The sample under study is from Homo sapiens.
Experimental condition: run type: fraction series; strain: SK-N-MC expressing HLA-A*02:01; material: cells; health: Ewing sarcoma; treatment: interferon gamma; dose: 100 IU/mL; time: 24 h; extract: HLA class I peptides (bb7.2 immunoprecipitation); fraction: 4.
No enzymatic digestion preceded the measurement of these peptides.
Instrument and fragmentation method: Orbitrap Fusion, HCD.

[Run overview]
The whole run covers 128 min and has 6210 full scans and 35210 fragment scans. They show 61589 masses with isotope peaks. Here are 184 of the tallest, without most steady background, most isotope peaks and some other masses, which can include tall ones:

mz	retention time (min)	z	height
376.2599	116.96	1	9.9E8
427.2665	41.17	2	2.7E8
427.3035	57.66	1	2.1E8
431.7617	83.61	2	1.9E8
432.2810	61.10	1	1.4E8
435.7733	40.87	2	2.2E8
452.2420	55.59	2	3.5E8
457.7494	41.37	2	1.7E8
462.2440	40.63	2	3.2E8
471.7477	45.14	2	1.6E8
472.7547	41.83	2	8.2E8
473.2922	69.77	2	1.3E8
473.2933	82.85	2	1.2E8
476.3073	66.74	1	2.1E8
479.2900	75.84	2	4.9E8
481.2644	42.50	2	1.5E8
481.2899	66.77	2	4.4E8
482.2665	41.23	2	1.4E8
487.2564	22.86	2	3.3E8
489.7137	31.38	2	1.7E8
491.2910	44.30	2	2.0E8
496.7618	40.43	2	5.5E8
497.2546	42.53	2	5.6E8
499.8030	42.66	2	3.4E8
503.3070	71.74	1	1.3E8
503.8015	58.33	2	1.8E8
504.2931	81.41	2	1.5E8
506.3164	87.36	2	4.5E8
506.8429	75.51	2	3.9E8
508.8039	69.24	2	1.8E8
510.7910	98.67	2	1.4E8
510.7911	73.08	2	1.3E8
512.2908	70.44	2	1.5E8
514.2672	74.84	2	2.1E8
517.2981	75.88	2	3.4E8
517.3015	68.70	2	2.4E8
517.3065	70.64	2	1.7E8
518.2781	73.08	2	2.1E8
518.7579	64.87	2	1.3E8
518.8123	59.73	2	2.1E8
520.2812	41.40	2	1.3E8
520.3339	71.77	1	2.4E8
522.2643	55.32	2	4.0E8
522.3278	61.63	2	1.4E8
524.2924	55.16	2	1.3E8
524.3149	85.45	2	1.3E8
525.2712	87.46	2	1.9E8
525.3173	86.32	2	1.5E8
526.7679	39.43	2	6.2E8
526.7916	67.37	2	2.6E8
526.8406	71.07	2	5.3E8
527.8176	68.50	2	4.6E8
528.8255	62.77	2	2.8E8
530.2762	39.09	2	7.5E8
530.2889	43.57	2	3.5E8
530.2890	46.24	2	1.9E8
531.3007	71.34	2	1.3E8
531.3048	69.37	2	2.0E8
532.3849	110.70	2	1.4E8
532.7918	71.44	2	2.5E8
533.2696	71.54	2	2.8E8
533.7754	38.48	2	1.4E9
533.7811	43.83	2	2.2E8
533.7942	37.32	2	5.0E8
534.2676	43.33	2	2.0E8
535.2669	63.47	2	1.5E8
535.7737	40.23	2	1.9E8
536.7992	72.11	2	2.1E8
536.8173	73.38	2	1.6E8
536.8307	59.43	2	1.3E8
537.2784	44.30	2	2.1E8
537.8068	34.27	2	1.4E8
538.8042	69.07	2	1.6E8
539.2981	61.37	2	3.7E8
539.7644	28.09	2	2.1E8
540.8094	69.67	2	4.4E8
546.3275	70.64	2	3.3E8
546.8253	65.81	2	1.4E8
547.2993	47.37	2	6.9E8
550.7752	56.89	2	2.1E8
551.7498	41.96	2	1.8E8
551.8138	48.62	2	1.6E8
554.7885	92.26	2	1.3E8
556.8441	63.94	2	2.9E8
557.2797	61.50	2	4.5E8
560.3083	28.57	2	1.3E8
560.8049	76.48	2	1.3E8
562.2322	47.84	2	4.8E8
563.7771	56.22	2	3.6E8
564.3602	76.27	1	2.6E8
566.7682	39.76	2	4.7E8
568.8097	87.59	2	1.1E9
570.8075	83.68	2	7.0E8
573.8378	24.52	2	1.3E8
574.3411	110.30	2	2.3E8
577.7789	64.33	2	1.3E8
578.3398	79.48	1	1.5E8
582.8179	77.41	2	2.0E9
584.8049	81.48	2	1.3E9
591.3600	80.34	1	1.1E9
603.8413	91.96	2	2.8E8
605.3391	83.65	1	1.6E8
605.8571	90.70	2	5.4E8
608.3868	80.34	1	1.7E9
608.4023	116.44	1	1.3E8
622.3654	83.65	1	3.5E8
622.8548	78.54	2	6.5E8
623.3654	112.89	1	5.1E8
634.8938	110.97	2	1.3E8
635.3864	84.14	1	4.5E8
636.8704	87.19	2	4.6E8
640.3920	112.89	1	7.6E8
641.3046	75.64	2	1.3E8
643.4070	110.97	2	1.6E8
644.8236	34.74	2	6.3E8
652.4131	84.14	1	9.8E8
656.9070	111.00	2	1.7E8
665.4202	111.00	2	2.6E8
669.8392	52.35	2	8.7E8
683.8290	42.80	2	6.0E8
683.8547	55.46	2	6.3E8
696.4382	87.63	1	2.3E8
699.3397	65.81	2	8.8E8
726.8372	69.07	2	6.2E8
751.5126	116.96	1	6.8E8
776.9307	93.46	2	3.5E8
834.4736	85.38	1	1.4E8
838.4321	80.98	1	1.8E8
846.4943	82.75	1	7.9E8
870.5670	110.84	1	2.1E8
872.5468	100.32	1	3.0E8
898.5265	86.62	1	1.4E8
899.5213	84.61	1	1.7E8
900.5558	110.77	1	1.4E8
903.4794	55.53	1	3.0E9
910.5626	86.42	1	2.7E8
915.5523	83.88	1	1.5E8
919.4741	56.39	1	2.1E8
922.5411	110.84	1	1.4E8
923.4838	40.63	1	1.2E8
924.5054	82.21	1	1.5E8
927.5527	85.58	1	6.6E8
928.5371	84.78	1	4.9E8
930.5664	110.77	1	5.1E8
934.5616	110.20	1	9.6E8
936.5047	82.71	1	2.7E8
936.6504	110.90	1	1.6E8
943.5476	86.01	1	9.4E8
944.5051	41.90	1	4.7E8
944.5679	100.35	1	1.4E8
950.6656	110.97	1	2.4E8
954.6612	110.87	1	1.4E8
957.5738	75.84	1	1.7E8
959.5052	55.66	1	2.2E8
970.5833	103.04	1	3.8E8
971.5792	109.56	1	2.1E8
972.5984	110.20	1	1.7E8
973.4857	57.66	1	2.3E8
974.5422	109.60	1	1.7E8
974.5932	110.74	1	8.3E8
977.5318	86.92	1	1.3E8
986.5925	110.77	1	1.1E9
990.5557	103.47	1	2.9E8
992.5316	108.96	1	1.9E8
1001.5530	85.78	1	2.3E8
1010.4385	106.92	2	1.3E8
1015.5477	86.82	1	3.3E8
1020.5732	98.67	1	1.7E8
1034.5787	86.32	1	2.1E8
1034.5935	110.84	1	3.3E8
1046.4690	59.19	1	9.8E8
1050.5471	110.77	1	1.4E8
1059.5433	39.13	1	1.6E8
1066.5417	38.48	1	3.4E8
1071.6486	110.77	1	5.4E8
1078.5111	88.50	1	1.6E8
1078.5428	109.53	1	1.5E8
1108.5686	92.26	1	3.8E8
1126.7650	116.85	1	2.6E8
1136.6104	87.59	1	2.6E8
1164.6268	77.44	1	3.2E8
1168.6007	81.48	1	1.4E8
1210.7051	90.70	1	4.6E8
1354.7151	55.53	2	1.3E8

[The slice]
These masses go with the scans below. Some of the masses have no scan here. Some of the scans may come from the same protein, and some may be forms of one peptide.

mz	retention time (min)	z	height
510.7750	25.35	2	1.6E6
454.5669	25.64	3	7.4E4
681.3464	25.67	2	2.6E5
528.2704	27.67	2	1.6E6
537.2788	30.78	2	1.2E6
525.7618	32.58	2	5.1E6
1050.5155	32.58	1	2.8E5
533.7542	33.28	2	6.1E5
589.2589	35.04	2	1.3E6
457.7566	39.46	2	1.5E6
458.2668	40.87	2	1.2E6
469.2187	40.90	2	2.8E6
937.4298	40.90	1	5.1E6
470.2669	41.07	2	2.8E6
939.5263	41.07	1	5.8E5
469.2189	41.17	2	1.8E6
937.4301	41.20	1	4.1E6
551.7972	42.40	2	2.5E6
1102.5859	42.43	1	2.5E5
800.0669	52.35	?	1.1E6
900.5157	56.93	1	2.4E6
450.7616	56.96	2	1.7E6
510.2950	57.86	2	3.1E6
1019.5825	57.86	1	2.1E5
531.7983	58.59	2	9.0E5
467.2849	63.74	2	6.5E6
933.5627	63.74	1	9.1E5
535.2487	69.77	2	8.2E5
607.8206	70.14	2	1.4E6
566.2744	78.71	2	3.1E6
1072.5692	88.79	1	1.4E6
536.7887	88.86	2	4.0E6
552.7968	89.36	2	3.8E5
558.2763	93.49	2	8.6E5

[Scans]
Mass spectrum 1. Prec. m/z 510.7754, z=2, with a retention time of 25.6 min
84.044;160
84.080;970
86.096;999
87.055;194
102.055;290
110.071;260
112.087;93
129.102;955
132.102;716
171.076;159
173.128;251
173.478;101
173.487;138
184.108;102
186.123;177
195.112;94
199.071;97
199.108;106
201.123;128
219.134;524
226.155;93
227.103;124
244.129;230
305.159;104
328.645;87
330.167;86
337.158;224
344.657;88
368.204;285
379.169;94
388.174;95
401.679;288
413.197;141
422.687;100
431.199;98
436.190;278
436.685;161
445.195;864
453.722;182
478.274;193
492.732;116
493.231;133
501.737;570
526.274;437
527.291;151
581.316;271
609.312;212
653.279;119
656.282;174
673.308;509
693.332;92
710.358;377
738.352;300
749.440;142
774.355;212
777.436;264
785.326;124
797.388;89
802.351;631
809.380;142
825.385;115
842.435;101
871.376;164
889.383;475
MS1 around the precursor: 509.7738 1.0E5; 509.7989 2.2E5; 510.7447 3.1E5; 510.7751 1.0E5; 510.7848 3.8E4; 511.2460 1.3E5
Sequence: no peptide assigned

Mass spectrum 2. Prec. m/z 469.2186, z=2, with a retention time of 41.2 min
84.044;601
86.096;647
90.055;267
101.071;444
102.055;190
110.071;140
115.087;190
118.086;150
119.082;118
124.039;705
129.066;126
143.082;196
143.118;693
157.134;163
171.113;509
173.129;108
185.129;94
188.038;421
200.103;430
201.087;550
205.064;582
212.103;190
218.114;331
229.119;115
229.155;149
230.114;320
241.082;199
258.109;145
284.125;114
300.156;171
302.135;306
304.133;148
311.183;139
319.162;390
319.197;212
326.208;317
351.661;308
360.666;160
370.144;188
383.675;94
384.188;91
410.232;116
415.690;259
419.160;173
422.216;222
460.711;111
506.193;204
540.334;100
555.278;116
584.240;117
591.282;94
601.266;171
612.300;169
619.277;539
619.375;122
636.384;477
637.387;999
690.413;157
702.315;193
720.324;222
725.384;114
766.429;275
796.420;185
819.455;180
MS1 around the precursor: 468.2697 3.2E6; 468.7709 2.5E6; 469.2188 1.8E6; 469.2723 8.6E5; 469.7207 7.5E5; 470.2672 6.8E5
Sequence: GM(ox)VDSITQA
Assignment confidence: very strong
Lower-ranked matches: none
Source protein: Talin-1 (TLN1, Q9Y490)
Annotated peaks: y1 90.055; y2 218.114; y3 319.162; b2 205.064; b3 304.133; b4 419.160; b5 506.193; b6 619.277; b7 720.324; y2-H2O 200.103; y2-NH3 201.087; y3-NH3 302.135; b6-CH4SO 555.278; b6-H2O 601.266; b7-H2O 702.315; a6 591.282; precursor-NH3^2 460.711; immonium Q-NH3 84.044; immonium L/I 86.096; immonium Q 101.071
Another precursor seems to contribute: AAAIEVHEV, charge 2, m/z 469.75; its peaks: y1 118.086; b2 143.082; y3 384.188; y5 612.300; y6 725.384; y7 796.420

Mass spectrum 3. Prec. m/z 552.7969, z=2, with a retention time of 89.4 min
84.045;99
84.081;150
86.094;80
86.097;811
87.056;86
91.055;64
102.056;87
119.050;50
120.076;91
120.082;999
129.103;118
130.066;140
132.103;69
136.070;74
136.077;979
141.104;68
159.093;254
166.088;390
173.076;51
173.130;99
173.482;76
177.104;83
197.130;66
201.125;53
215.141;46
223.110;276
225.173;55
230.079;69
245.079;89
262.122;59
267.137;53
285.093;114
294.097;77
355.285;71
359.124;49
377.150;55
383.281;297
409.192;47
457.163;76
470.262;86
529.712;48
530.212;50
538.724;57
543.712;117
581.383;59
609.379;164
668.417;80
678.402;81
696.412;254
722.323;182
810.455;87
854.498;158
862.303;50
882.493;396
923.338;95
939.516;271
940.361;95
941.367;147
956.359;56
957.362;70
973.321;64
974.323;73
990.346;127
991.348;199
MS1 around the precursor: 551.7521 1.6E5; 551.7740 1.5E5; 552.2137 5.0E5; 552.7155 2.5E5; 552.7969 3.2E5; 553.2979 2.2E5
Sequence: RLLPESWGF
Assignment confidence: very strong
Lower-ranked matches: none
Source protein: DNA-directed RNA polymerase I subunit RPA2 (POLR1B, Q9H9Y6)
Annotated peaks: y1 166.088; y2 223.110; y3 409.192; y6 722.323; b3 383.281; b5 609.379; b6 696.412; b7 882.493; b8 939.516; b8^2 470.262; b6-H2O 678.402; a3 355.285; a5 581.383; a6 668.417; a7 854.498; immonium E-H2O 84.045; immonium L/I 86.097; immonium E 102.056; immonium F 120.082; immonium W 159.093

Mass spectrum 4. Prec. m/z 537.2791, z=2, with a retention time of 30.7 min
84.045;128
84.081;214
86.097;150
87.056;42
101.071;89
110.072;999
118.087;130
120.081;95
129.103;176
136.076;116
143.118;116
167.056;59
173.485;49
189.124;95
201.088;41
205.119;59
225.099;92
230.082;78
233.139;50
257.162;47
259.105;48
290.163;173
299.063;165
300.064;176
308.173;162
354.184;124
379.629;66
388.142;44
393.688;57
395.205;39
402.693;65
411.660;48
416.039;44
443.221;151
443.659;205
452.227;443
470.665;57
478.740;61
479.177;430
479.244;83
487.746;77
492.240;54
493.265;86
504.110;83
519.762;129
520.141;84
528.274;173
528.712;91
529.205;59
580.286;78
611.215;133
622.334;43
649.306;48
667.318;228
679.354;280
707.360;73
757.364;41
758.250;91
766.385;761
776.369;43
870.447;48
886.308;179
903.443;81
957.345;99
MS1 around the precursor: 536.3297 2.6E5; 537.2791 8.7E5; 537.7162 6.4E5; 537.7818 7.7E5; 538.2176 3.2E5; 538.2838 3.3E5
Sequence: GLHSGNFSRV
Assignment confidence: very strong
Lower-ranked matches: none
Source protein: Protein FAM83D (FAM83D, Q9H4H8)
Annotated peaks: y1 118.087; y5 622.334; y6 679.354; y7 766.385; y8 903.443; b3 308.173; b4 395.205; b5 452.227; b9^2 478.740; y2-NH3 257.162; y8-H2O^2 443.221; b3-H2O 290.163; a2 143.118; precursor-H2O^2 528.274; int. HS 225.099; int. SGN 259.105; immonium L/I 86.097; immonium N 87.056; immonium H 110.072; immonium F 120.081

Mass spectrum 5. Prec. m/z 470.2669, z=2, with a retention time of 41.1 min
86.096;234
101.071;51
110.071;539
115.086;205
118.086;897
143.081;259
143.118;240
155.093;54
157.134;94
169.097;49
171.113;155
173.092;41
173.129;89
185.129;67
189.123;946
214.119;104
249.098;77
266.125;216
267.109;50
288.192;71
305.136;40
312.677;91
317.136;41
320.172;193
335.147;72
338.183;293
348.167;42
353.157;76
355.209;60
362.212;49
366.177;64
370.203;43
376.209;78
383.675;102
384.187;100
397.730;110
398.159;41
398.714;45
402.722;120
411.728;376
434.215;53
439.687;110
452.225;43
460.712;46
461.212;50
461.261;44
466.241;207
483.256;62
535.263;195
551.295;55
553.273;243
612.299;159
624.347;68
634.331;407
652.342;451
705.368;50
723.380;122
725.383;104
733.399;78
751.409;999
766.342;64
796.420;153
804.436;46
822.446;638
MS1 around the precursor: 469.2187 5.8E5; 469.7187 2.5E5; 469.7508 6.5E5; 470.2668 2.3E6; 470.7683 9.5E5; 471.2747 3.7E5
Sequence: SIHQSVVAV
Assignment confidence: very strong
Lower-ranked matches: none
Source protein: Glycogen debranching enzyme (AGL, P35573)
Annotated peaks: y1 118.086; y2 189.123; y3 288.192; b3 338.183; b4 466.241; b5 553.273; b6 652.342; b7 751.409; b7^2 376.209; b8 822.446; b8^2 411.728; y2-H2O 171.113; b3-H2O 320.172; b5-H2O 535.263; b6-H2O 634.331; b7-H2O 733.399; b8-H2O 804.436; b8-H2O^2 402.722; a2 173.129; a6 624.347; precursor-H2O^2 461.261; int. HQ 266.125; int. HQS-H2O 335.147; int. HQS 353.157; int. HQSV 452.225; immonium L/I 86.096; immonium Q 101.071; immonium H 110.071
Another precursor seems to contribute: AAAIEVHEV, charge 2, m/z 469.75; its peaks: b2 143.081; b3 214.119; y3 384.187; y4 483.256; y5 612.299; y6 725.383; y7 796.420

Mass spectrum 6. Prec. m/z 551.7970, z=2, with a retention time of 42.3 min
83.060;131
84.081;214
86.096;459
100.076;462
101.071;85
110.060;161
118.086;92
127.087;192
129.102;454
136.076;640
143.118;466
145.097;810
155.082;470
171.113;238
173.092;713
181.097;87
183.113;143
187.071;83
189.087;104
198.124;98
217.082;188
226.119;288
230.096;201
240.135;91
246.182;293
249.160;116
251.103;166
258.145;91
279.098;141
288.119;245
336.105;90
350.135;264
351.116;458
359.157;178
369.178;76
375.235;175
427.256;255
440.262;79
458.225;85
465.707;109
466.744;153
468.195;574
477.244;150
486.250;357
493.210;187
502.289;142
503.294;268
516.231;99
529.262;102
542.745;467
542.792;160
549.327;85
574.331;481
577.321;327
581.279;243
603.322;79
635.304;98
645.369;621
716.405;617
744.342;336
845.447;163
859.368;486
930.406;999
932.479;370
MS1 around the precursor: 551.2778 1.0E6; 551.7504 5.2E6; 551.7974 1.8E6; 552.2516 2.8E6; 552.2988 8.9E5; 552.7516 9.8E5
Sequence: GLSEAAAQSRL
Assignment confidence: very strong
Lower-ranked matches: none
Source protein: Bifunctional coenzyme A synthase (COASY, Q13057)
Annotated peaks: y3 375.235; y4 503.294; y5 574.331; y6 645.369; y7 716.405; y8 845.447; y9 932.479; y9^2 466.744; b2 171.113; b3 258.145; b5 458.225; b6 529.262; b10^2 486.250; b3-H2O 240.135; b4-H2O 369.178; b10-H2O^2 477.244; a2 143.118; precursor-H2O^2 542.792; int. SEA 288.119; int. SEAA 359.157; immonium L/I 86.096; immonium Q 101.071

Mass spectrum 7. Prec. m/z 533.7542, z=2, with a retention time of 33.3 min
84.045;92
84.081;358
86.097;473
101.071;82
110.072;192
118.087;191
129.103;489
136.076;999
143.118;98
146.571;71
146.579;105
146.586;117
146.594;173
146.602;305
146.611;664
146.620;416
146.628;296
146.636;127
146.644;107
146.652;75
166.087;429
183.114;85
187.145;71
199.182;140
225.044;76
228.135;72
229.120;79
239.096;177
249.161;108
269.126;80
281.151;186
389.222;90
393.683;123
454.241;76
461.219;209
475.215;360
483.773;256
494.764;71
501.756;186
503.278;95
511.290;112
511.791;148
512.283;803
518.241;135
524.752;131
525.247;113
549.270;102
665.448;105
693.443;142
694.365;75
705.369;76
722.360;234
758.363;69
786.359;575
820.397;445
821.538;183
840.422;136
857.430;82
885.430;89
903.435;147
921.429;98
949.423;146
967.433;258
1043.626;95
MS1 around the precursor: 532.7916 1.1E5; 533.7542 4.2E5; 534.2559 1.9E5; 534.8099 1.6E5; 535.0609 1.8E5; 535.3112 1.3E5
Sequence: VM(ox)DRPGNYV
Assignment confidence: very strong
Lower-ranked matches: none
Source protein: Alpha-aminoadipic semialdehyde dehydrogenase (ALDH7A1, P49419)
Annotated peaks: y1 118.087; y2 281.151; y5 549.270; y6 705.369; y7 820.397; y8 967.433; b4 518.241; b7 786.359; b7^2 393.683; b8 949.423; b8^2 475.215; y8-CH4SO 903.435; b2-CH4SO 183.114; b4-CH4SO 454.241; b7-CH4SO 722.360; b8-CH4SO 885.430; a7 758.363; a8 921.429; precursor-CH4SO^2 501.756; precursor-H2O^2 524.752; precursor-NH3^2 525.247; int. PGN 269.126; immonium Y 136.076

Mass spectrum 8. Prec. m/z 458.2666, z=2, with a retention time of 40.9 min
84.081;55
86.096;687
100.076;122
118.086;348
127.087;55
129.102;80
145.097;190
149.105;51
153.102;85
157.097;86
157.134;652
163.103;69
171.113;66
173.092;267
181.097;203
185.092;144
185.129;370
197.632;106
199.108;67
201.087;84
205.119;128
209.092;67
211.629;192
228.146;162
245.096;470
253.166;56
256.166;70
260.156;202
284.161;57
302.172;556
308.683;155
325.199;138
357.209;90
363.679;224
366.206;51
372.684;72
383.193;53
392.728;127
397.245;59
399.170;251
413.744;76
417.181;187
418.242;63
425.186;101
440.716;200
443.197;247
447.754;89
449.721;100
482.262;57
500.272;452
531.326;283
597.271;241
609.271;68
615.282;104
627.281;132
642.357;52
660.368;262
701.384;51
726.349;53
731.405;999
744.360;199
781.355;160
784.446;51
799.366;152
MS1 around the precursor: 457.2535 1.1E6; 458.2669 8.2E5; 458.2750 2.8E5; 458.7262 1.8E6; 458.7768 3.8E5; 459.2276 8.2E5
Sequence: ALAELRTAA
Assignment confidence: very strong
Lower-ranked matches: none
Source protein: Talin-1 (TLN1, Q9Y490)
Annotated peaks: y4 418.242; y5 531.326; y6 660.368; y7 731.405; y7^2 366.206; b2 185.129; b3 256.166; b8^2 413.744; y6-H2O 642.357; a2 157.134; immonium L/I 86.096
Another precursor seems to contribute: ATPM(ox)PTPSV, charge 2, m/z 458.73; its peaks: y1 118.086; b2 173.092; y2 205.119; y3 302.172; b4 417.181; y5 500.272; b6 615.282; y7 744.360; b8 799.366

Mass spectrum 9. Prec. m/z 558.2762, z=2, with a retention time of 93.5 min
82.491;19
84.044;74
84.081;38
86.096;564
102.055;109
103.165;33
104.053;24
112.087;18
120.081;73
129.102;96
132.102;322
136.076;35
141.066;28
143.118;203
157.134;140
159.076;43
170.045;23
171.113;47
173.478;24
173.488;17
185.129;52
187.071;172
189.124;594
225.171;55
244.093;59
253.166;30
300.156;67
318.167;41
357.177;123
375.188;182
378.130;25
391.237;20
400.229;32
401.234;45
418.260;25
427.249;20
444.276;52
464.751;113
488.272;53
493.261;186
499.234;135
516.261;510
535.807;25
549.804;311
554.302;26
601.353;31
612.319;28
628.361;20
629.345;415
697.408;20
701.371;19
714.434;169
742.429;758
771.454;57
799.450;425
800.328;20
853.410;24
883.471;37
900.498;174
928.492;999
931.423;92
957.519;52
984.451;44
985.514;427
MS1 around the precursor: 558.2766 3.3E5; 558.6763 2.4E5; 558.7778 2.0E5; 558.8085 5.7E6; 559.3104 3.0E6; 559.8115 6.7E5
Sequence: ALDDFYKML
Assignment confidence: very strong
Lower-ranked matches: none
Source protein: Protein pelota homolog (PELO, Q9BRX2)
Annotated peaks: y1 132.102; y3 391.237; y4 554.302; y5 701.371; y7 931.423; b2 185.129; b3 300.156; b7 853.410; b8 984.451; a2 157.134; immonium K-NH3 84.081; immonium L/I 86.096; immonium M 104.053; immonium F 120.081; immonium Y 136.076
Another precursor seems to contribute: RLMDLLGEGL, charge 2, m/z 558.81; its peaks: y2 189.124; y3 318.167; y4 375.188; b3 401.234; y5 488.272; b4 516.261; y6 601.353; b5 629.345; b6 742.429; b7 799.450; b8 928.492; b9 985.514

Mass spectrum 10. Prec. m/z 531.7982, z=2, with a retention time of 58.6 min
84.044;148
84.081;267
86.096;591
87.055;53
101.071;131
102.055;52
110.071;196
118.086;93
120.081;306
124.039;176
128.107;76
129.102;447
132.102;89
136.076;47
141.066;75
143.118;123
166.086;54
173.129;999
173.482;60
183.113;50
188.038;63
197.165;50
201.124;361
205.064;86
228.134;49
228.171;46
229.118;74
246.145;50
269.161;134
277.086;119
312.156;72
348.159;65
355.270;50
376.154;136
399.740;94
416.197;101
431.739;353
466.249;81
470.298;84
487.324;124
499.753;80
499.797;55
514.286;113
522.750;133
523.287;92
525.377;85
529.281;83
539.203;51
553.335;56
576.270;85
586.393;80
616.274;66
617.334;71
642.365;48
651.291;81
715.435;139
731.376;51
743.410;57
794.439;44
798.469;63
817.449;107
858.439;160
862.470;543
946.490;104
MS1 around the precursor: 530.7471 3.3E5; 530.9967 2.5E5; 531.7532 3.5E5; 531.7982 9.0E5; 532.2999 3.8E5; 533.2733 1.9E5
Sequence: TVM(ox)EVKLNL
Assignment confidence: very strong
Lower-ranked matches: none
Source protein: pre-mRNA 3' end processing protein WDR33 (WDR33, Q9C0J8)
Annotated peaks: y1 132.102; y2 246.145; y4 487.324; y5 586.393; y6 715.435; y7 862.470; y7^2 431.739; b2 201.124; b3 348.159; b5 576.270; b7 817.449; b8^2 466.249; y2-H2O 228.134; y2-NH3 229.118; y4-NH3 470.298; y7-CH4SO 798.469; y7-CH4SO^2 399.740; b2-H2O 183.113; a2 173.129; precursor-CH4SO^2 499.797; precursor-NH3^2 523.287; int. VK 228.171; int. M(ox)E 277.086; int. VM(ox)E 376.154; immonium E-H2O 84.044; immonium K-NH3 84.081; immonium L/I 86.096; immonium N 87.055; immonium E 102.055

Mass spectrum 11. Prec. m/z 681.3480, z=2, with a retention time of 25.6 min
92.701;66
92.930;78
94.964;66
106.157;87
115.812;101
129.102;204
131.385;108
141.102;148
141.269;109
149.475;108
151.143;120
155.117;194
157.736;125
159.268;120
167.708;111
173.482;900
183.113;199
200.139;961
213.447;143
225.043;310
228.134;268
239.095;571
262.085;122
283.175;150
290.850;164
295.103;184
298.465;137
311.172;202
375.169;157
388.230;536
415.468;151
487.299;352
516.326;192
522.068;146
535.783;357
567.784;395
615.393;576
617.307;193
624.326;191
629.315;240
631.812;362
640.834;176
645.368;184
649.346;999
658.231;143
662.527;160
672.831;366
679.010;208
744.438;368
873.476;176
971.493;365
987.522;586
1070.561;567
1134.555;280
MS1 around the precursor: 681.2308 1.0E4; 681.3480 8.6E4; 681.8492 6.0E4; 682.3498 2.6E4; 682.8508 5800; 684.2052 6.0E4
Sequence: NIM(ox)NEEKVNRV
Assignment confidence: very strong
Lower-ranked matches: none
Source protein: Ribosomal biogenesis factor (RBIS, Q8N0T1)
Annotated peaks: y3 388.230; y4 487.299; y5 615.393; y6 744.438; y7 873.476; y8 987.522; y9 1134.555; y9^2 567.784; y10^2 624.326; b2 228.134; b3 375.169; y9-CH4SO 1070.561; y9-CH4SO^2 535.783; b3-CH4SO 311.172; a2 200.139; precursor-CH4SO^2 649.346; precursor-NH3^2 672.831

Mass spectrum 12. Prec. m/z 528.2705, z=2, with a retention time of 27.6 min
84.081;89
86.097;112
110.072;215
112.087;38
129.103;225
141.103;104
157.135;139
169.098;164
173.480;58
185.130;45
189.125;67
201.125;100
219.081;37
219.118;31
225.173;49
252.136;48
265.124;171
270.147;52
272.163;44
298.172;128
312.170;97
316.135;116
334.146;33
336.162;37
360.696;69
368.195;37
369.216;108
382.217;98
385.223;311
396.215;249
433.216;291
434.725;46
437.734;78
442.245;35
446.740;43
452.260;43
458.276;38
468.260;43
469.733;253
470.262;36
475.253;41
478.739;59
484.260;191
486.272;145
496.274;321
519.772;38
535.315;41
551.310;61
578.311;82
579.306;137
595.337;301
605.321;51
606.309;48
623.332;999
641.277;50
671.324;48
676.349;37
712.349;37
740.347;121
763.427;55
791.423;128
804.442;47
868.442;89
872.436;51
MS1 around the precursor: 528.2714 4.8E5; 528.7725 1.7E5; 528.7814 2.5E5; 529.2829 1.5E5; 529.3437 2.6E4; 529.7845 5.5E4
Sequence: RLDTHPAM(ox)V
Assignment confidence: very strong
Lower-ranked matches: none
Source protein: Heat shock protein 75 kDa, mitochondrial (TRAP1, Q12931)
Annotated peaks: y2 265.124; y3 336.162; y4 433.216; y6 671.324; b3 385.223; b4 486.272; b5 623.332; b5^2 312.170; b6^2 360.696; b7 791.423; b7^2 396.215; b8^2 469.733; y2-CH4SO 201.125; y3-CH4SO 272.163; y4-CH4SO 369.216; b3-NH3 368.195; b4-H2O 468.260; b5-H2O 605.321; b5-NH3 606.309; a4 458.276; a5 595.337; a7 763.427; precursor-CH4SO^2 496.274; int. PA-CO 141.103; int. PA 169.098; int. AM(ox) 219.081; int. PAM(ox) 316.135; immonium L/I 86.097; immonium H 110.072; immonium R-NH3 112.087
Another precursor seems to contribute: ALM(ox)DHGVKVA, charge 2, m/z 528.78; its peaks: b2 185.130; y2 189.125; b6 641.277; b7 740.347; b8 868.442; y8 872.436

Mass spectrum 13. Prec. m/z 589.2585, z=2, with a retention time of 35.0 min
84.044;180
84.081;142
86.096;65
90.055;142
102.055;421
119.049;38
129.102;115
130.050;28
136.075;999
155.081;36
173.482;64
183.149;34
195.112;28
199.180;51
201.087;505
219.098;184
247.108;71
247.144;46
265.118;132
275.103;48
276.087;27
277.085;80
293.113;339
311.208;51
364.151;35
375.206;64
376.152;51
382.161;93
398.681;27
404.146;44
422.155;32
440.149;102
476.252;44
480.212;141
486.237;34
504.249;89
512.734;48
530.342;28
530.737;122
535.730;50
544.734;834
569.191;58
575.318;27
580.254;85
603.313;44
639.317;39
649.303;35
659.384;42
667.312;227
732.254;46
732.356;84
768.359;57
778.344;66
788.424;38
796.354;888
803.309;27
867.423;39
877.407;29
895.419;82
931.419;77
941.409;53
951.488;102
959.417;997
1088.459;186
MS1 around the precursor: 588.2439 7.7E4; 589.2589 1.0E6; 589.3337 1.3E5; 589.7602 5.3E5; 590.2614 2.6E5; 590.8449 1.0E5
Sequence: KVM(ox)EYEYEA
Assignment confidence: very strong
Lower-ranked matches: none
Source protein: YLP motif-containing protein 1 (YLPM1, P49750)
Annotated peaks: y1 90.055; y2 219.098; y3 382.161; y6 803.309; b3 375.206; b4 504.249; b5 667.312; b6 796.354; b6^2 398.681; b7 959.417; b7^2 480.212; b8 1088.459; b8^2 544.734; y2-H2O 201.087; y3-H2O 364.151; b3-CH4SO 311.208; b4-H2O 486.237; b5-CH4SO 603.313; b5-H2O 649.303; b6-CH4SO 732.356; b6-H2O 778.344; b7-CH4SO 895.419; b7-H2O 941.409; b8-H2O^2 535.730; a4 476.252; a5 639.317; a6 768.359; a7 931.419; precursor-H2O^2 580.254; int. EY-CO 265.118; int. EY-H2O 275.103; int. M(ox)E 277.085; int. EY 293.113; int. VM(ox)E 376.152; int. EYE-H2O 404.146; int. EYE 422.155; int. M(ox)EY 440.149; int. M(ox)EYE 569.191; immonium E-H2O 84.044; immonium K-NH3 84.081; immonium E 102.055; immonium Y 136.075
Another precursor seems to contribute: LLYEEGVRKA, charge 2, m/z 589.33; its peaks: y5 530.342; y6 659.384; y7 788.424; y8 951.488

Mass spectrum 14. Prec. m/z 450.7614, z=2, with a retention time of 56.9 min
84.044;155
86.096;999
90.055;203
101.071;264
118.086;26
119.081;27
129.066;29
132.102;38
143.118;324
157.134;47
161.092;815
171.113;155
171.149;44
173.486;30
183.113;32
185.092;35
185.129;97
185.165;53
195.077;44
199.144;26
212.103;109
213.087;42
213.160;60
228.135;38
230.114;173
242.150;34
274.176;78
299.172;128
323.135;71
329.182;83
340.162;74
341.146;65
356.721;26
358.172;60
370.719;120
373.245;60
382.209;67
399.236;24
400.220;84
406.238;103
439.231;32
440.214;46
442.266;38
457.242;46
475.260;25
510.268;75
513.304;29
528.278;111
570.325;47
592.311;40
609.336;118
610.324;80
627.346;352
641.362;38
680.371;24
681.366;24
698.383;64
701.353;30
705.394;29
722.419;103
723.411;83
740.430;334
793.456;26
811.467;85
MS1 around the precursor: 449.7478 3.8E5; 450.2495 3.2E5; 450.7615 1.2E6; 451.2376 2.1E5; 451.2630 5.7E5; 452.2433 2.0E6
Sequence: GLQTQVIAA
Assignment confidence: very strong
Lower-ranked matches: none
Source protein: Talin-1 (TLN1, Q9Y490)
Annotated peaks: y1 90.055; y2 161.092; y3 274.176; y4 373.245; b2 171.113; b3 299.172; b4 400.220; b5 528.278; b6 627.346; b7 740.430; b8 811.467; b4-H2O 382.209; b5-H2O 510.268; b6-H2O 609.336; b6-NH3 610.324; b7-H2O 722.419; b7-NH3 723.411; b8-H2O 793.456; a2 143.118; int. IA-CO 157.134; int. IA 185.129; int. VI-CO 185.165; int. QT-H2O 212.103; int. VI 213.160; int. QV 228.135; int. QT 230.114; int. LQ 242.150; int. TQV 329.182; int. QTQ-H2O 340.162; int. QTQ 358.172; int. TQVI 442.266; int. QTQV 457.242; immonium Q-NH3 84.044; immonium L/I 86.096; immonium Q 101.071

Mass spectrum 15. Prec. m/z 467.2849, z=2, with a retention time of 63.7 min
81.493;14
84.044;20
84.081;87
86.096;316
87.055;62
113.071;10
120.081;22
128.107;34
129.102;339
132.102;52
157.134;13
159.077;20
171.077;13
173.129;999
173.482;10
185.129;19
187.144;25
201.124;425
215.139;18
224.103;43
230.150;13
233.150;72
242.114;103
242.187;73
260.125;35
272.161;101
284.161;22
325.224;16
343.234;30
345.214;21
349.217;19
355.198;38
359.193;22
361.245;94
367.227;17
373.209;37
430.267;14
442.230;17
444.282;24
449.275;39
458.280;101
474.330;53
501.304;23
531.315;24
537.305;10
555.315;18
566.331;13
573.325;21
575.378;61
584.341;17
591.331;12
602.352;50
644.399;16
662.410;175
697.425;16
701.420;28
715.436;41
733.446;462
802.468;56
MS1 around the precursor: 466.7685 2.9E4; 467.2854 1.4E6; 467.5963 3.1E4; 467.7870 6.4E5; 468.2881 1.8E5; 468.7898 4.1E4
Sequence: SLASTLKTL
Assignment confidence: very strong
Lower-ranked matches: none
Source protein: Vacuolar ATPase assembly integral membrane protein VMA21 (VMA21, Q3ZAQ7)
Annotated peaks: y1 132.102; y2 233.150; y3 361.245; y4 474.330; y5 575.378; y6 662.410; y7 733.446; y7^2 367.227; b2 201.124; b3 272.161; b4 359.193; b6 573.325; b7 701.420; b8 802.468; y2-H2O 215.139; y3-H2O 343.234; y6-H2O 644.399; y7-H2O 715.436; b5-H2O 442.230; b6-H2O 555.315; a2 173.129; precursor-H2O^2 458.280; int. LA-CO 157.134; int. AS 159.077; int. LA 185.129; int. KT 230.150; int. AST-H2O 242.114; int. LK 242.187; int. AST 260.125; int. LAST 373.209; int. STLK 430.267; int. TLKT 444.282; immonium K-NH3 84.081; immonium L/I 86.096

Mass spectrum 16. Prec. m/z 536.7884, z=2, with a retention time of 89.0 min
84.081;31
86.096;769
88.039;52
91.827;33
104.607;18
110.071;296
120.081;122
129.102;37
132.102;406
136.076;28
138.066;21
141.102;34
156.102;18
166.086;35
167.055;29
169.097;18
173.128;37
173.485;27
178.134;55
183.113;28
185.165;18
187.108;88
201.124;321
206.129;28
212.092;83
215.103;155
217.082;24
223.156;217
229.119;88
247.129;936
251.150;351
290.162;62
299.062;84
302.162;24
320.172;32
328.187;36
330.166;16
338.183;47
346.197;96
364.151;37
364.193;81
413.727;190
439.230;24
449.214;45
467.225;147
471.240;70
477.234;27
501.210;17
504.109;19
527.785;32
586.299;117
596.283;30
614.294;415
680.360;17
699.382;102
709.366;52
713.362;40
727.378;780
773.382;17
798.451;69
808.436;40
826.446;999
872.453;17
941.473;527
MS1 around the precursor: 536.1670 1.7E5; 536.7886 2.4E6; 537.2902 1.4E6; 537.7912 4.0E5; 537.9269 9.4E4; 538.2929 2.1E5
Sequence: HLSEFLVDI
Assignment confidence: very strong
Lower-ranked matches: none
Source protein: Bifunctional coenzyme A synthase (COASY, Q13057)
Annotated peaks: y1 132.102; y2 247.129; y3 346.197; b2 251.150; b3 338.183; b4 467.225; b5 614.294; b6 727.378; b6^2 364.193; b7 826.446; b7^2 413.727; b8 941.473; b8^2 471.240; y2-H2O 229.119; y3-H2O 328.187; b3-H2O 320.172; b4-H2O 449.214; b5-H2O 596.283; b6-H2O 709.366; b7-H2O 808.436; a2 223.156; a4 439.230; a5 586.299; a6 699.382; a7 798.451; precursor-H2O^2 527.785; int. LS-CO 173.128; int. LS-H2O 183.113; int. VD-CO 187.108; int. LS 201.124; int. VD 215.103; int. SE 217.082; int. LSE 330.166; int. SEF 364.151; int. LSEF 477.234; immonium L/I 86.096; immonium D 88.039; immonium H 110.071; immonium F 120.081

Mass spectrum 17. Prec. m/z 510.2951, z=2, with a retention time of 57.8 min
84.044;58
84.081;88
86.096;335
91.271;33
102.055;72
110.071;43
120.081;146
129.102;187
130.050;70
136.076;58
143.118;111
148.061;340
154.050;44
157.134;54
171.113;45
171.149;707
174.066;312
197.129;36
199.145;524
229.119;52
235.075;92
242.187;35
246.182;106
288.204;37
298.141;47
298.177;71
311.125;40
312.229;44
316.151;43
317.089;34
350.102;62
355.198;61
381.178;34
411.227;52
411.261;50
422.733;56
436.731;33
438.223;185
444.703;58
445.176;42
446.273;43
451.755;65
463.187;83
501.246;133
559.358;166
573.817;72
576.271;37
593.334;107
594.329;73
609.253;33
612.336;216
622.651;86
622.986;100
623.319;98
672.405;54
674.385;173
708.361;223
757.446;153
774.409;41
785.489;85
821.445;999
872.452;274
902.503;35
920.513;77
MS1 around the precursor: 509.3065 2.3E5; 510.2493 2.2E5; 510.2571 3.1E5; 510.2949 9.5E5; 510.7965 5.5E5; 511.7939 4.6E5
Sequence: VVLDSM(ox)IKV
Assignment confidence: very strong
Lower-ranked matches: none
Source protein: WD repeat domain phosphoinositide-interacting protein 3 (WDR45B, Q5MNZ6)
Annotated peaks: y2 246.182; y5 593.334; y6 708.361; y7 821.445; y7^2 411.227; y8 920.513; b2 199.145; b3 312.229; b7 774.409; b8 902.503; b8^2 451.755; y7-CH4SO 757.446; a2 171.149; int. LD 229.119; int. SM(ox) 235.075; int. IK 242.187; int. LDS-H2O 298.141; int. LDS 316.151; int. DSM(ox) 350.102; int. LDSM(ox) 463.187; immonium K-NH3 84.081; immonium L/I 86.096

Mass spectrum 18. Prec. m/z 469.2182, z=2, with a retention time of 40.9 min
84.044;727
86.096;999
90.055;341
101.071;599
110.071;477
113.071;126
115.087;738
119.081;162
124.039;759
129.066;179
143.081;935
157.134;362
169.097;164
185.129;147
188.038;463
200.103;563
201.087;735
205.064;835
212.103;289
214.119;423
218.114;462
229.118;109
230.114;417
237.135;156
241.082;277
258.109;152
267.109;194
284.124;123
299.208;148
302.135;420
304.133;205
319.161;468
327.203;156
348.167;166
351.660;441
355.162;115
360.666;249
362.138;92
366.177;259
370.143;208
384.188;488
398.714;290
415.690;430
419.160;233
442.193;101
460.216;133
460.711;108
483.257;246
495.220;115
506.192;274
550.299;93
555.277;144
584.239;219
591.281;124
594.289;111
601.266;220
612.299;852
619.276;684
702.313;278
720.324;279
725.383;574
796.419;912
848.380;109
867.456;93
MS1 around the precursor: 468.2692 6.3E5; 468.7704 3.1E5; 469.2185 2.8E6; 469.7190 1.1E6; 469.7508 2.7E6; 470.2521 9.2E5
The same precursor as scan 2 and at about the same time. Shared peaks include scan 2's b3, b4, b5, b6, b7, y1, y2 and y3.
Sequence: GM(ox)VDSITQA
Assignment confidence: very strong
Lower-ranked matches: none
Source protein: Talin-1 (TLN1, Q9Y490)
Annotated peaks: y1 90.055; y2 218.114; y3 319.161; b2 205.064; b3 304.133; b4 419.160; b5 506.192; b6 619.276; b7 720.324; b8 848.380; y2-H2O 200.103; y2-NH3 201.087; y3-NH3 302.135; b4-CH4SO 355.162; b5-CH4SO 442.193; b6-CH4SO 555.277; b6-H2O 601.266; b7-H2O 702.313; a6 591.281; precursor-H2O^2 460.216; int. M(ox)VD 362.138; immonium Q-NH3 84.044; immonium L/I 86.096; immonium Q 101.071
Another precursor seems to contribute: AAAIEVHEV, charge 2, m/z 469.75; its peaks: b2 143.081; b3 214.119; b4 327.203; y3 384.188; y4 483.257; y5 612.299; y6 725.383; y7 796.419; y8 867.456

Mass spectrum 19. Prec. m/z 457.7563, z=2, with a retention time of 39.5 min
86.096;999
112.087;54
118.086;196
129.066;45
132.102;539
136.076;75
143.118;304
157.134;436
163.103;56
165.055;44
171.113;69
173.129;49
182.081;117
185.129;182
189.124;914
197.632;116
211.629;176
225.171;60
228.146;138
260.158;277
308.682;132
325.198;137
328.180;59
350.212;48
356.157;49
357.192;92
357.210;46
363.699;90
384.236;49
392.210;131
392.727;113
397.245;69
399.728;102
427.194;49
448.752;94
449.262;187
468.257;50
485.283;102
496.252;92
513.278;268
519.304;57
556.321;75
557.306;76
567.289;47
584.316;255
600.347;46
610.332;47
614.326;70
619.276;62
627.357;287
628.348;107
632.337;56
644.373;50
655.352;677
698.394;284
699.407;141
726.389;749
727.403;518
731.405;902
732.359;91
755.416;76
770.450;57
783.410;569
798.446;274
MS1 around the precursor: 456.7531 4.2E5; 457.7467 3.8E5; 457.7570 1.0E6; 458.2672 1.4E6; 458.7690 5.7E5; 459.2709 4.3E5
Sequence: RLNEAAAGL
Assignment confidence: very strong
Lower-ranked matches: none
Source protein: Talin-1 (TLN1, Q9Y490)
Annotated peaks: y1 132.102; y2 189.124; y3 260.158; b3 384.236; b4 513.278; b5 584.316; b6 655.352; b6^2 328.180; b7 726.389; b7^2 363.699; b8 783.410; b8^2 392.210; y2-H2O 171.113; b4-NH3 496.252; b5-NH3 567.289; a4 485.283; a5 556.321; a6 627.357; a7 698.394; a8 755.416; precursor-H2O^2 448.752; int. AG 129.066; immonium L/I 86.096; immonium R-NH3 112.087
Another precursor seems to contribute: ALSERAVAV, charge 2, m/z 458.27; its peaks: y1 118.086; b2 185.129; b5 557.306; y6 644.373; y7 731.405; b8 798.446

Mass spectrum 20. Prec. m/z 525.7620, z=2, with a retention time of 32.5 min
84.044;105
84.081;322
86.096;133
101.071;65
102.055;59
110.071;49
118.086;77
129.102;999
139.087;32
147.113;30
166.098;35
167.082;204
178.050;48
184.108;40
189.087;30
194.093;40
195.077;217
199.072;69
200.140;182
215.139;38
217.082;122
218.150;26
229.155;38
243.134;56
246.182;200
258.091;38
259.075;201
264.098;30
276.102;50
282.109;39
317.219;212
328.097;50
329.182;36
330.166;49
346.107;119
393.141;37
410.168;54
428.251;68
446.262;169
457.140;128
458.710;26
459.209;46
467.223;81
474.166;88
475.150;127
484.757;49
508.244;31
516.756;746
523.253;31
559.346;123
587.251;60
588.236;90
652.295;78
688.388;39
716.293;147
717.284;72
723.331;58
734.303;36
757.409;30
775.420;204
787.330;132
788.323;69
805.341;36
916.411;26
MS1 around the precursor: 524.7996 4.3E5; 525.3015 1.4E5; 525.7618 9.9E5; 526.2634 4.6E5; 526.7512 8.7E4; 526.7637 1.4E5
Sequence: QM(ox)SEIEAKV
Assignment confidence: very strong
Lower-ranked matches: none
Source protein: Talin-1 (TLN1, Q9Y490)
Annotated peaks: y1 118.086; y2 246.182; y3 317.219; y4 446.262; y5 559.346; y6 688.388; y7 775.420; b2 276.102; b6 734.303; b7 805.341; b8^2 467.223; y2-NH3 229.155; y4-H2O 428.251; y7-H2O 757.409; b2-H2O 258.091; b2-NH3 259.075; b3-NH3 346.107; b4-H2O 474.166; b4-NH3 475.150; b5-H2O 587.251; b5-NH3 588.236; b6-H2O 716.293; b7-H2O 787.330; b8-NH3 916.411; b8-NH3^2 458.710; a1 101.071; precursor-H2O^2 516.756; int. SE-CO 189.087; int. SE-H2O 199.072; int. AK 200.140; int. EI-CO 215.139; int. SE 217.082; int. EI 243.134; int. EAK 329.182; int. SEI 330.166; int. SEIE 459.209; immonium E-H2O 84.044; immonium K-NH3 84.081; immonium L/I 86.096; immonium E 102.055

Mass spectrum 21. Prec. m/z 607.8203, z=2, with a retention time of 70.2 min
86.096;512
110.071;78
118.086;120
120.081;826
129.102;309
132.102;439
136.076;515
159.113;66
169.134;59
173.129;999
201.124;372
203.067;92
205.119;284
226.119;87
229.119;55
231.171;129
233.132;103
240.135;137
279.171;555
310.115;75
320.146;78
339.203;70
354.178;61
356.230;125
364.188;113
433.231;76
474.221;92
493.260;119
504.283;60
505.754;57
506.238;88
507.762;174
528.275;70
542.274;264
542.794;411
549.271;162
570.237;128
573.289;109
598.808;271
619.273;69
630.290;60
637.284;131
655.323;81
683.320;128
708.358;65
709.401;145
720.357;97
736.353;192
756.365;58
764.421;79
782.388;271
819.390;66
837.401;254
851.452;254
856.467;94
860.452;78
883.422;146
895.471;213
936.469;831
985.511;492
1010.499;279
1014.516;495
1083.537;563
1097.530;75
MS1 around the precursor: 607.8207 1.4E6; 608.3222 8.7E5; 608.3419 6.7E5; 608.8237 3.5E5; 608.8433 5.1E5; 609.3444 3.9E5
Sequence: SLYSEKEVFI
Assignment confidence: very strong
Lower-ranked matches: none
Source protein: Heat shock protein 75 kDa, mitochondrial (TRAP1, Q12931)
Annotated peaks: y1 132.102; y2 279.171; y6 764.421; y7 851.452; y8 1014.516; y8^2 507.762; b2 201.124; b3 364.188; b6 708.358; b7 837.401; b8 936.469; b9 1083.537; b9^2 542.274; b7-H2O 819.390; a2 173.129; int. EV 229.119; int. SEKE 474.221; int. KEVF 504.283; immonium L/I 86.096; immonium F 120.081; immonium Y 136.076
Another precursor seems to contribute: M(ox)LGDHIVLDSV, charge 2, m/z 607.81; its peaks: y1 118.086; y2 205.119; y3 320.146; y4 433.231; b5 570.237; b6 683.320; b7 782.388; b8 895.471; b9 1010.499; b10 1097.530

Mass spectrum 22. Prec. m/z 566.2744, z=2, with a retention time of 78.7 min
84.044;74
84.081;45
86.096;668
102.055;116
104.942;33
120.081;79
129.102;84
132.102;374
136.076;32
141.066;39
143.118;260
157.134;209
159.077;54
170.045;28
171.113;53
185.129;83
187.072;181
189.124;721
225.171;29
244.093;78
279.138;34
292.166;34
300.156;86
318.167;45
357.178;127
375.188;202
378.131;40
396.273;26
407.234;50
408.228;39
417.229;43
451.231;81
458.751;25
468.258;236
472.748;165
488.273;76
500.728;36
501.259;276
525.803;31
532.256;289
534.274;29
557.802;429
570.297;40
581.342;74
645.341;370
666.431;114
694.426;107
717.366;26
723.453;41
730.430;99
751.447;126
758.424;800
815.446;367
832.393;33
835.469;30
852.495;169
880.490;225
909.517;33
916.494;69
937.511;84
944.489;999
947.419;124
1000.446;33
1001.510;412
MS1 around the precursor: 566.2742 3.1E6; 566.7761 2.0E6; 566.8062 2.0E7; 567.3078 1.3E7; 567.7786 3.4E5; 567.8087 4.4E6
Against scan 9, this peptide measures about 16.00 Da heavier. Recurring here: scan 9's b2, b3 and y1. Moved by the same mass: that scan's b8 to 1000.446, y3 to 407.234, y4 to 570.297, y5 to 717.366, y7 to 947.419.
Sequence: ALDDFYKM(ox)L
Assignment confidence: very strong
Lower-ranked matches: none
Source protein: Protein pelota homolog (PELO, Q9BRX2)
Annotated peaks: y1 132.102; y2 279.138; y3 407.234; y4 570.297; y5 717.366; y6 832.393; y7 947.419; b2 185.129; b3 300.156; b8 1000.446; b8^2 500.728; a2 157.134; precursor-CH4SO^2 534.274; immonium K-NH3 84.081; immonium L/I 86.096; immonium F 120.081; immonium Y 136.076
Another precursor seems to contribute: RLM(ox)DLLGEGL, charge 2, m/z 566.81; its peaks: y2 189.124; y3 318.167; y4 375.188; b3 417.229; y5 488.273; b4 532.256; b5 645.341; b6 758.424; b7 815.446; b8 944.489; b9 1001.510

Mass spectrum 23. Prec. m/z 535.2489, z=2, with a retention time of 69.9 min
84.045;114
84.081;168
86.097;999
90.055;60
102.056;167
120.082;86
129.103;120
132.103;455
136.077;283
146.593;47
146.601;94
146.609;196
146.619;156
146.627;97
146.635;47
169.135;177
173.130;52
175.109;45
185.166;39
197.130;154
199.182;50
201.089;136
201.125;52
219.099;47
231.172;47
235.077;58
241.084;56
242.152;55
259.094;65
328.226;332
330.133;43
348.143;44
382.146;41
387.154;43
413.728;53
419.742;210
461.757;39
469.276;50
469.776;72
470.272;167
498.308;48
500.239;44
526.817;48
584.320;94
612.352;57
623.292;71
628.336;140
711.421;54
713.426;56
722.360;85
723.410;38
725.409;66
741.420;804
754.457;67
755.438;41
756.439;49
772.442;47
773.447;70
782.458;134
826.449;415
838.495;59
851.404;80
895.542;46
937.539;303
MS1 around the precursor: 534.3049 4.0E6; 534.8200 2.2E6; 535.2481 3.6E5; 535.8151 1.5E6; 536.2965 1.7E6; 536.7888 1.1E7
Sequence: SM(ox)FLGAVEEA
Assignment confidence: very strong
Lower-ranked matches: none
Source protein: Alpha-aminoadipic semialdehyde dehydrogenase (ALDH7A1, P49419)
Annotated peaks: y1 90.055; y2 219.099; y3 348.143; b2 235.077; b3 382.146; b6 623.292; b7 722.360; b8 851.404; y2-H2O 201.089; y3-H2O 330.133; y5-H2O 500.239; int. LGA 242.152; immonium E-H2O 84.045; immonium L/I 86.097; immonium E 102.056; immonium F 120.082

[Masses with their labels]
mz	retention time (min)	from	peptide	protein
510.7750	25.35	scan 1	unknown	-
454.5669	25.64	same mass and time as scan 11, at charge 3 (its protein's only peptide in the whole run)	NIM(ox)NEEKVNRV	RBIS (rests on one peptide)
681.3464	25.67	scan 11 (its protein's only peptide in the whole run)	NIM(ox)NEEKVNRV	RBIS (rests on one peptide)
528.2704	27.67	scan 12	RLDTHPAM(ox)V	TRAP1
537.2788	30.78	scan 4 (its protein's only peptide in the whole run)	GLHSGNFSRV	FAM83D (rests on one peptide)
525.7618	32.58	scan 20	QM(ox)SEIEAKV	TLN1
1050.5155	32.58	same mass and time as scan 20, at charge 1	QM(ox)SEIEAKV	TLN1
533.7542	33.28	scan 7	VM(ox)DRPGNYV	ALDH7A1
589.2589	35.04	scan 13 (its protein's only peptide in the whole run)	KVM(ox)EYEYEA	YLPM1 (rests on one peptide)
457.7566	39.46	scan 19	RLNEAAAGL	TLN1
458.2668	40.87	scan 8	ALAELRTAA	TLN1
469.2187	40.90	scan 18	GM(ox)VDSITQA	TLN1
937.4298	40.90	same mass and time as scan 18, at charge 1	GM(ox)VDSITQA	TLN1
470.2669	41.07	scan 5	SIHQSVVAV	AGL
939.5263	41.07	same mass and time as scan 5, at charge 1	SIHQSVVAV	AGL
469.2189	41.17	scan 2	GM(ox)VDSITQA	TLN1
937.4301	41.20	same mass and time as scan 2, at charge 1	GM(ox)VDSITQA	TLN1
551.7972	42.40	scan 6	GLSEAAAQSRL	COASY
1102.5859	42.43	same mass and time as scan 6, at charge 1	GLSEAAAQSRL	COASY
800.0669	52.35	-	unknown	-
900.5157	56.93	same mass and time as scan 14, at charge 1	GLQTQVIAA	TLN1
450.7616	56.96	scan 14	GLQTQVIAA	TLN1
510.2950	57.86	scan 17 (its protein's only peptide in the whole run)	VVLDSM(ox)IKV	WDR45B (rests on one peptide)
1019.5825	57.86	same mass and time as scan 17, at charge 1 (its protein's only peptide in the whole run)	VVLDSM(ox)IKV	WDR45B (rests on one peptide)
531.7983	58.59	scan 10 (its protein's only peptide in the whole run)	TVM(ox)EVKLNL	WDR33 (rests on one peptide)
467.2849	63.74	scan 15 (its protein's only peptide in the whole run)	SLASTLKTL	VMA21 (rests on one peptide)
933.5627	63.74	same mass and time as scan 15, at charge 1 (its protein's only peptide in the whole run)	SLASTLKTL	VMA21 (rests on one peptide)
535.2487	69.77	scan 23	SM(ox)FLGAVEEA	ALDH7A1
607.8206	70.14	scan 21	SLYSEKEVFI	TRAP1
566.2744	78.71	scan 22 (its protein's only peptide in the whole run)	ALDDFYKM(ox)L	PELO (rests on one peptide)
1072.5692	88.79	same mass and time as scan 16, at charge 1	HLSEFLVDI	COASY
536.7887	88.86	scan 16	HLSEFLVDI	COASY
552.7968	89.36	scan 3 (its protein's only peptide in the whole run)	RLLPESWGF	POLR1B (rests on one peptide)
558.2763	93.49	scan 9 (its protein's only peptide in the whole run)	ALDDFYKML	PELO (rests on one peptide)

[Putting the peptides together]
- Scans 2, 8, 14, 18, 19 and 20: 5 peptides of Talin-1 (TLN1, Q9Y490). These scans cover residues 288-296, 697-705, 1030-1038, 1241-1249 and 1826-1834 of its 2541 residues.
- Scans 6 and 16: 2 peptides of Bifunctional coenzyme A synthase (COASY, Q13057). These scans cover residues 250-258 and 505-515 of its 564 residues.
- Scans 7 and 23: 2 peptides of Alpha-aminoadipic semialdehyde dehydrogenase (ALDH7A1, P49419). These scans cover residues 379-388 and 401-409 of its 539 residues.
- Scans 12 and 21: 2 peptides of Heat shock protein 75 kDa, mitochondrial (TRAP1, Q12931). These scans cover residues 104-113 and 602-610 of its 704 residues.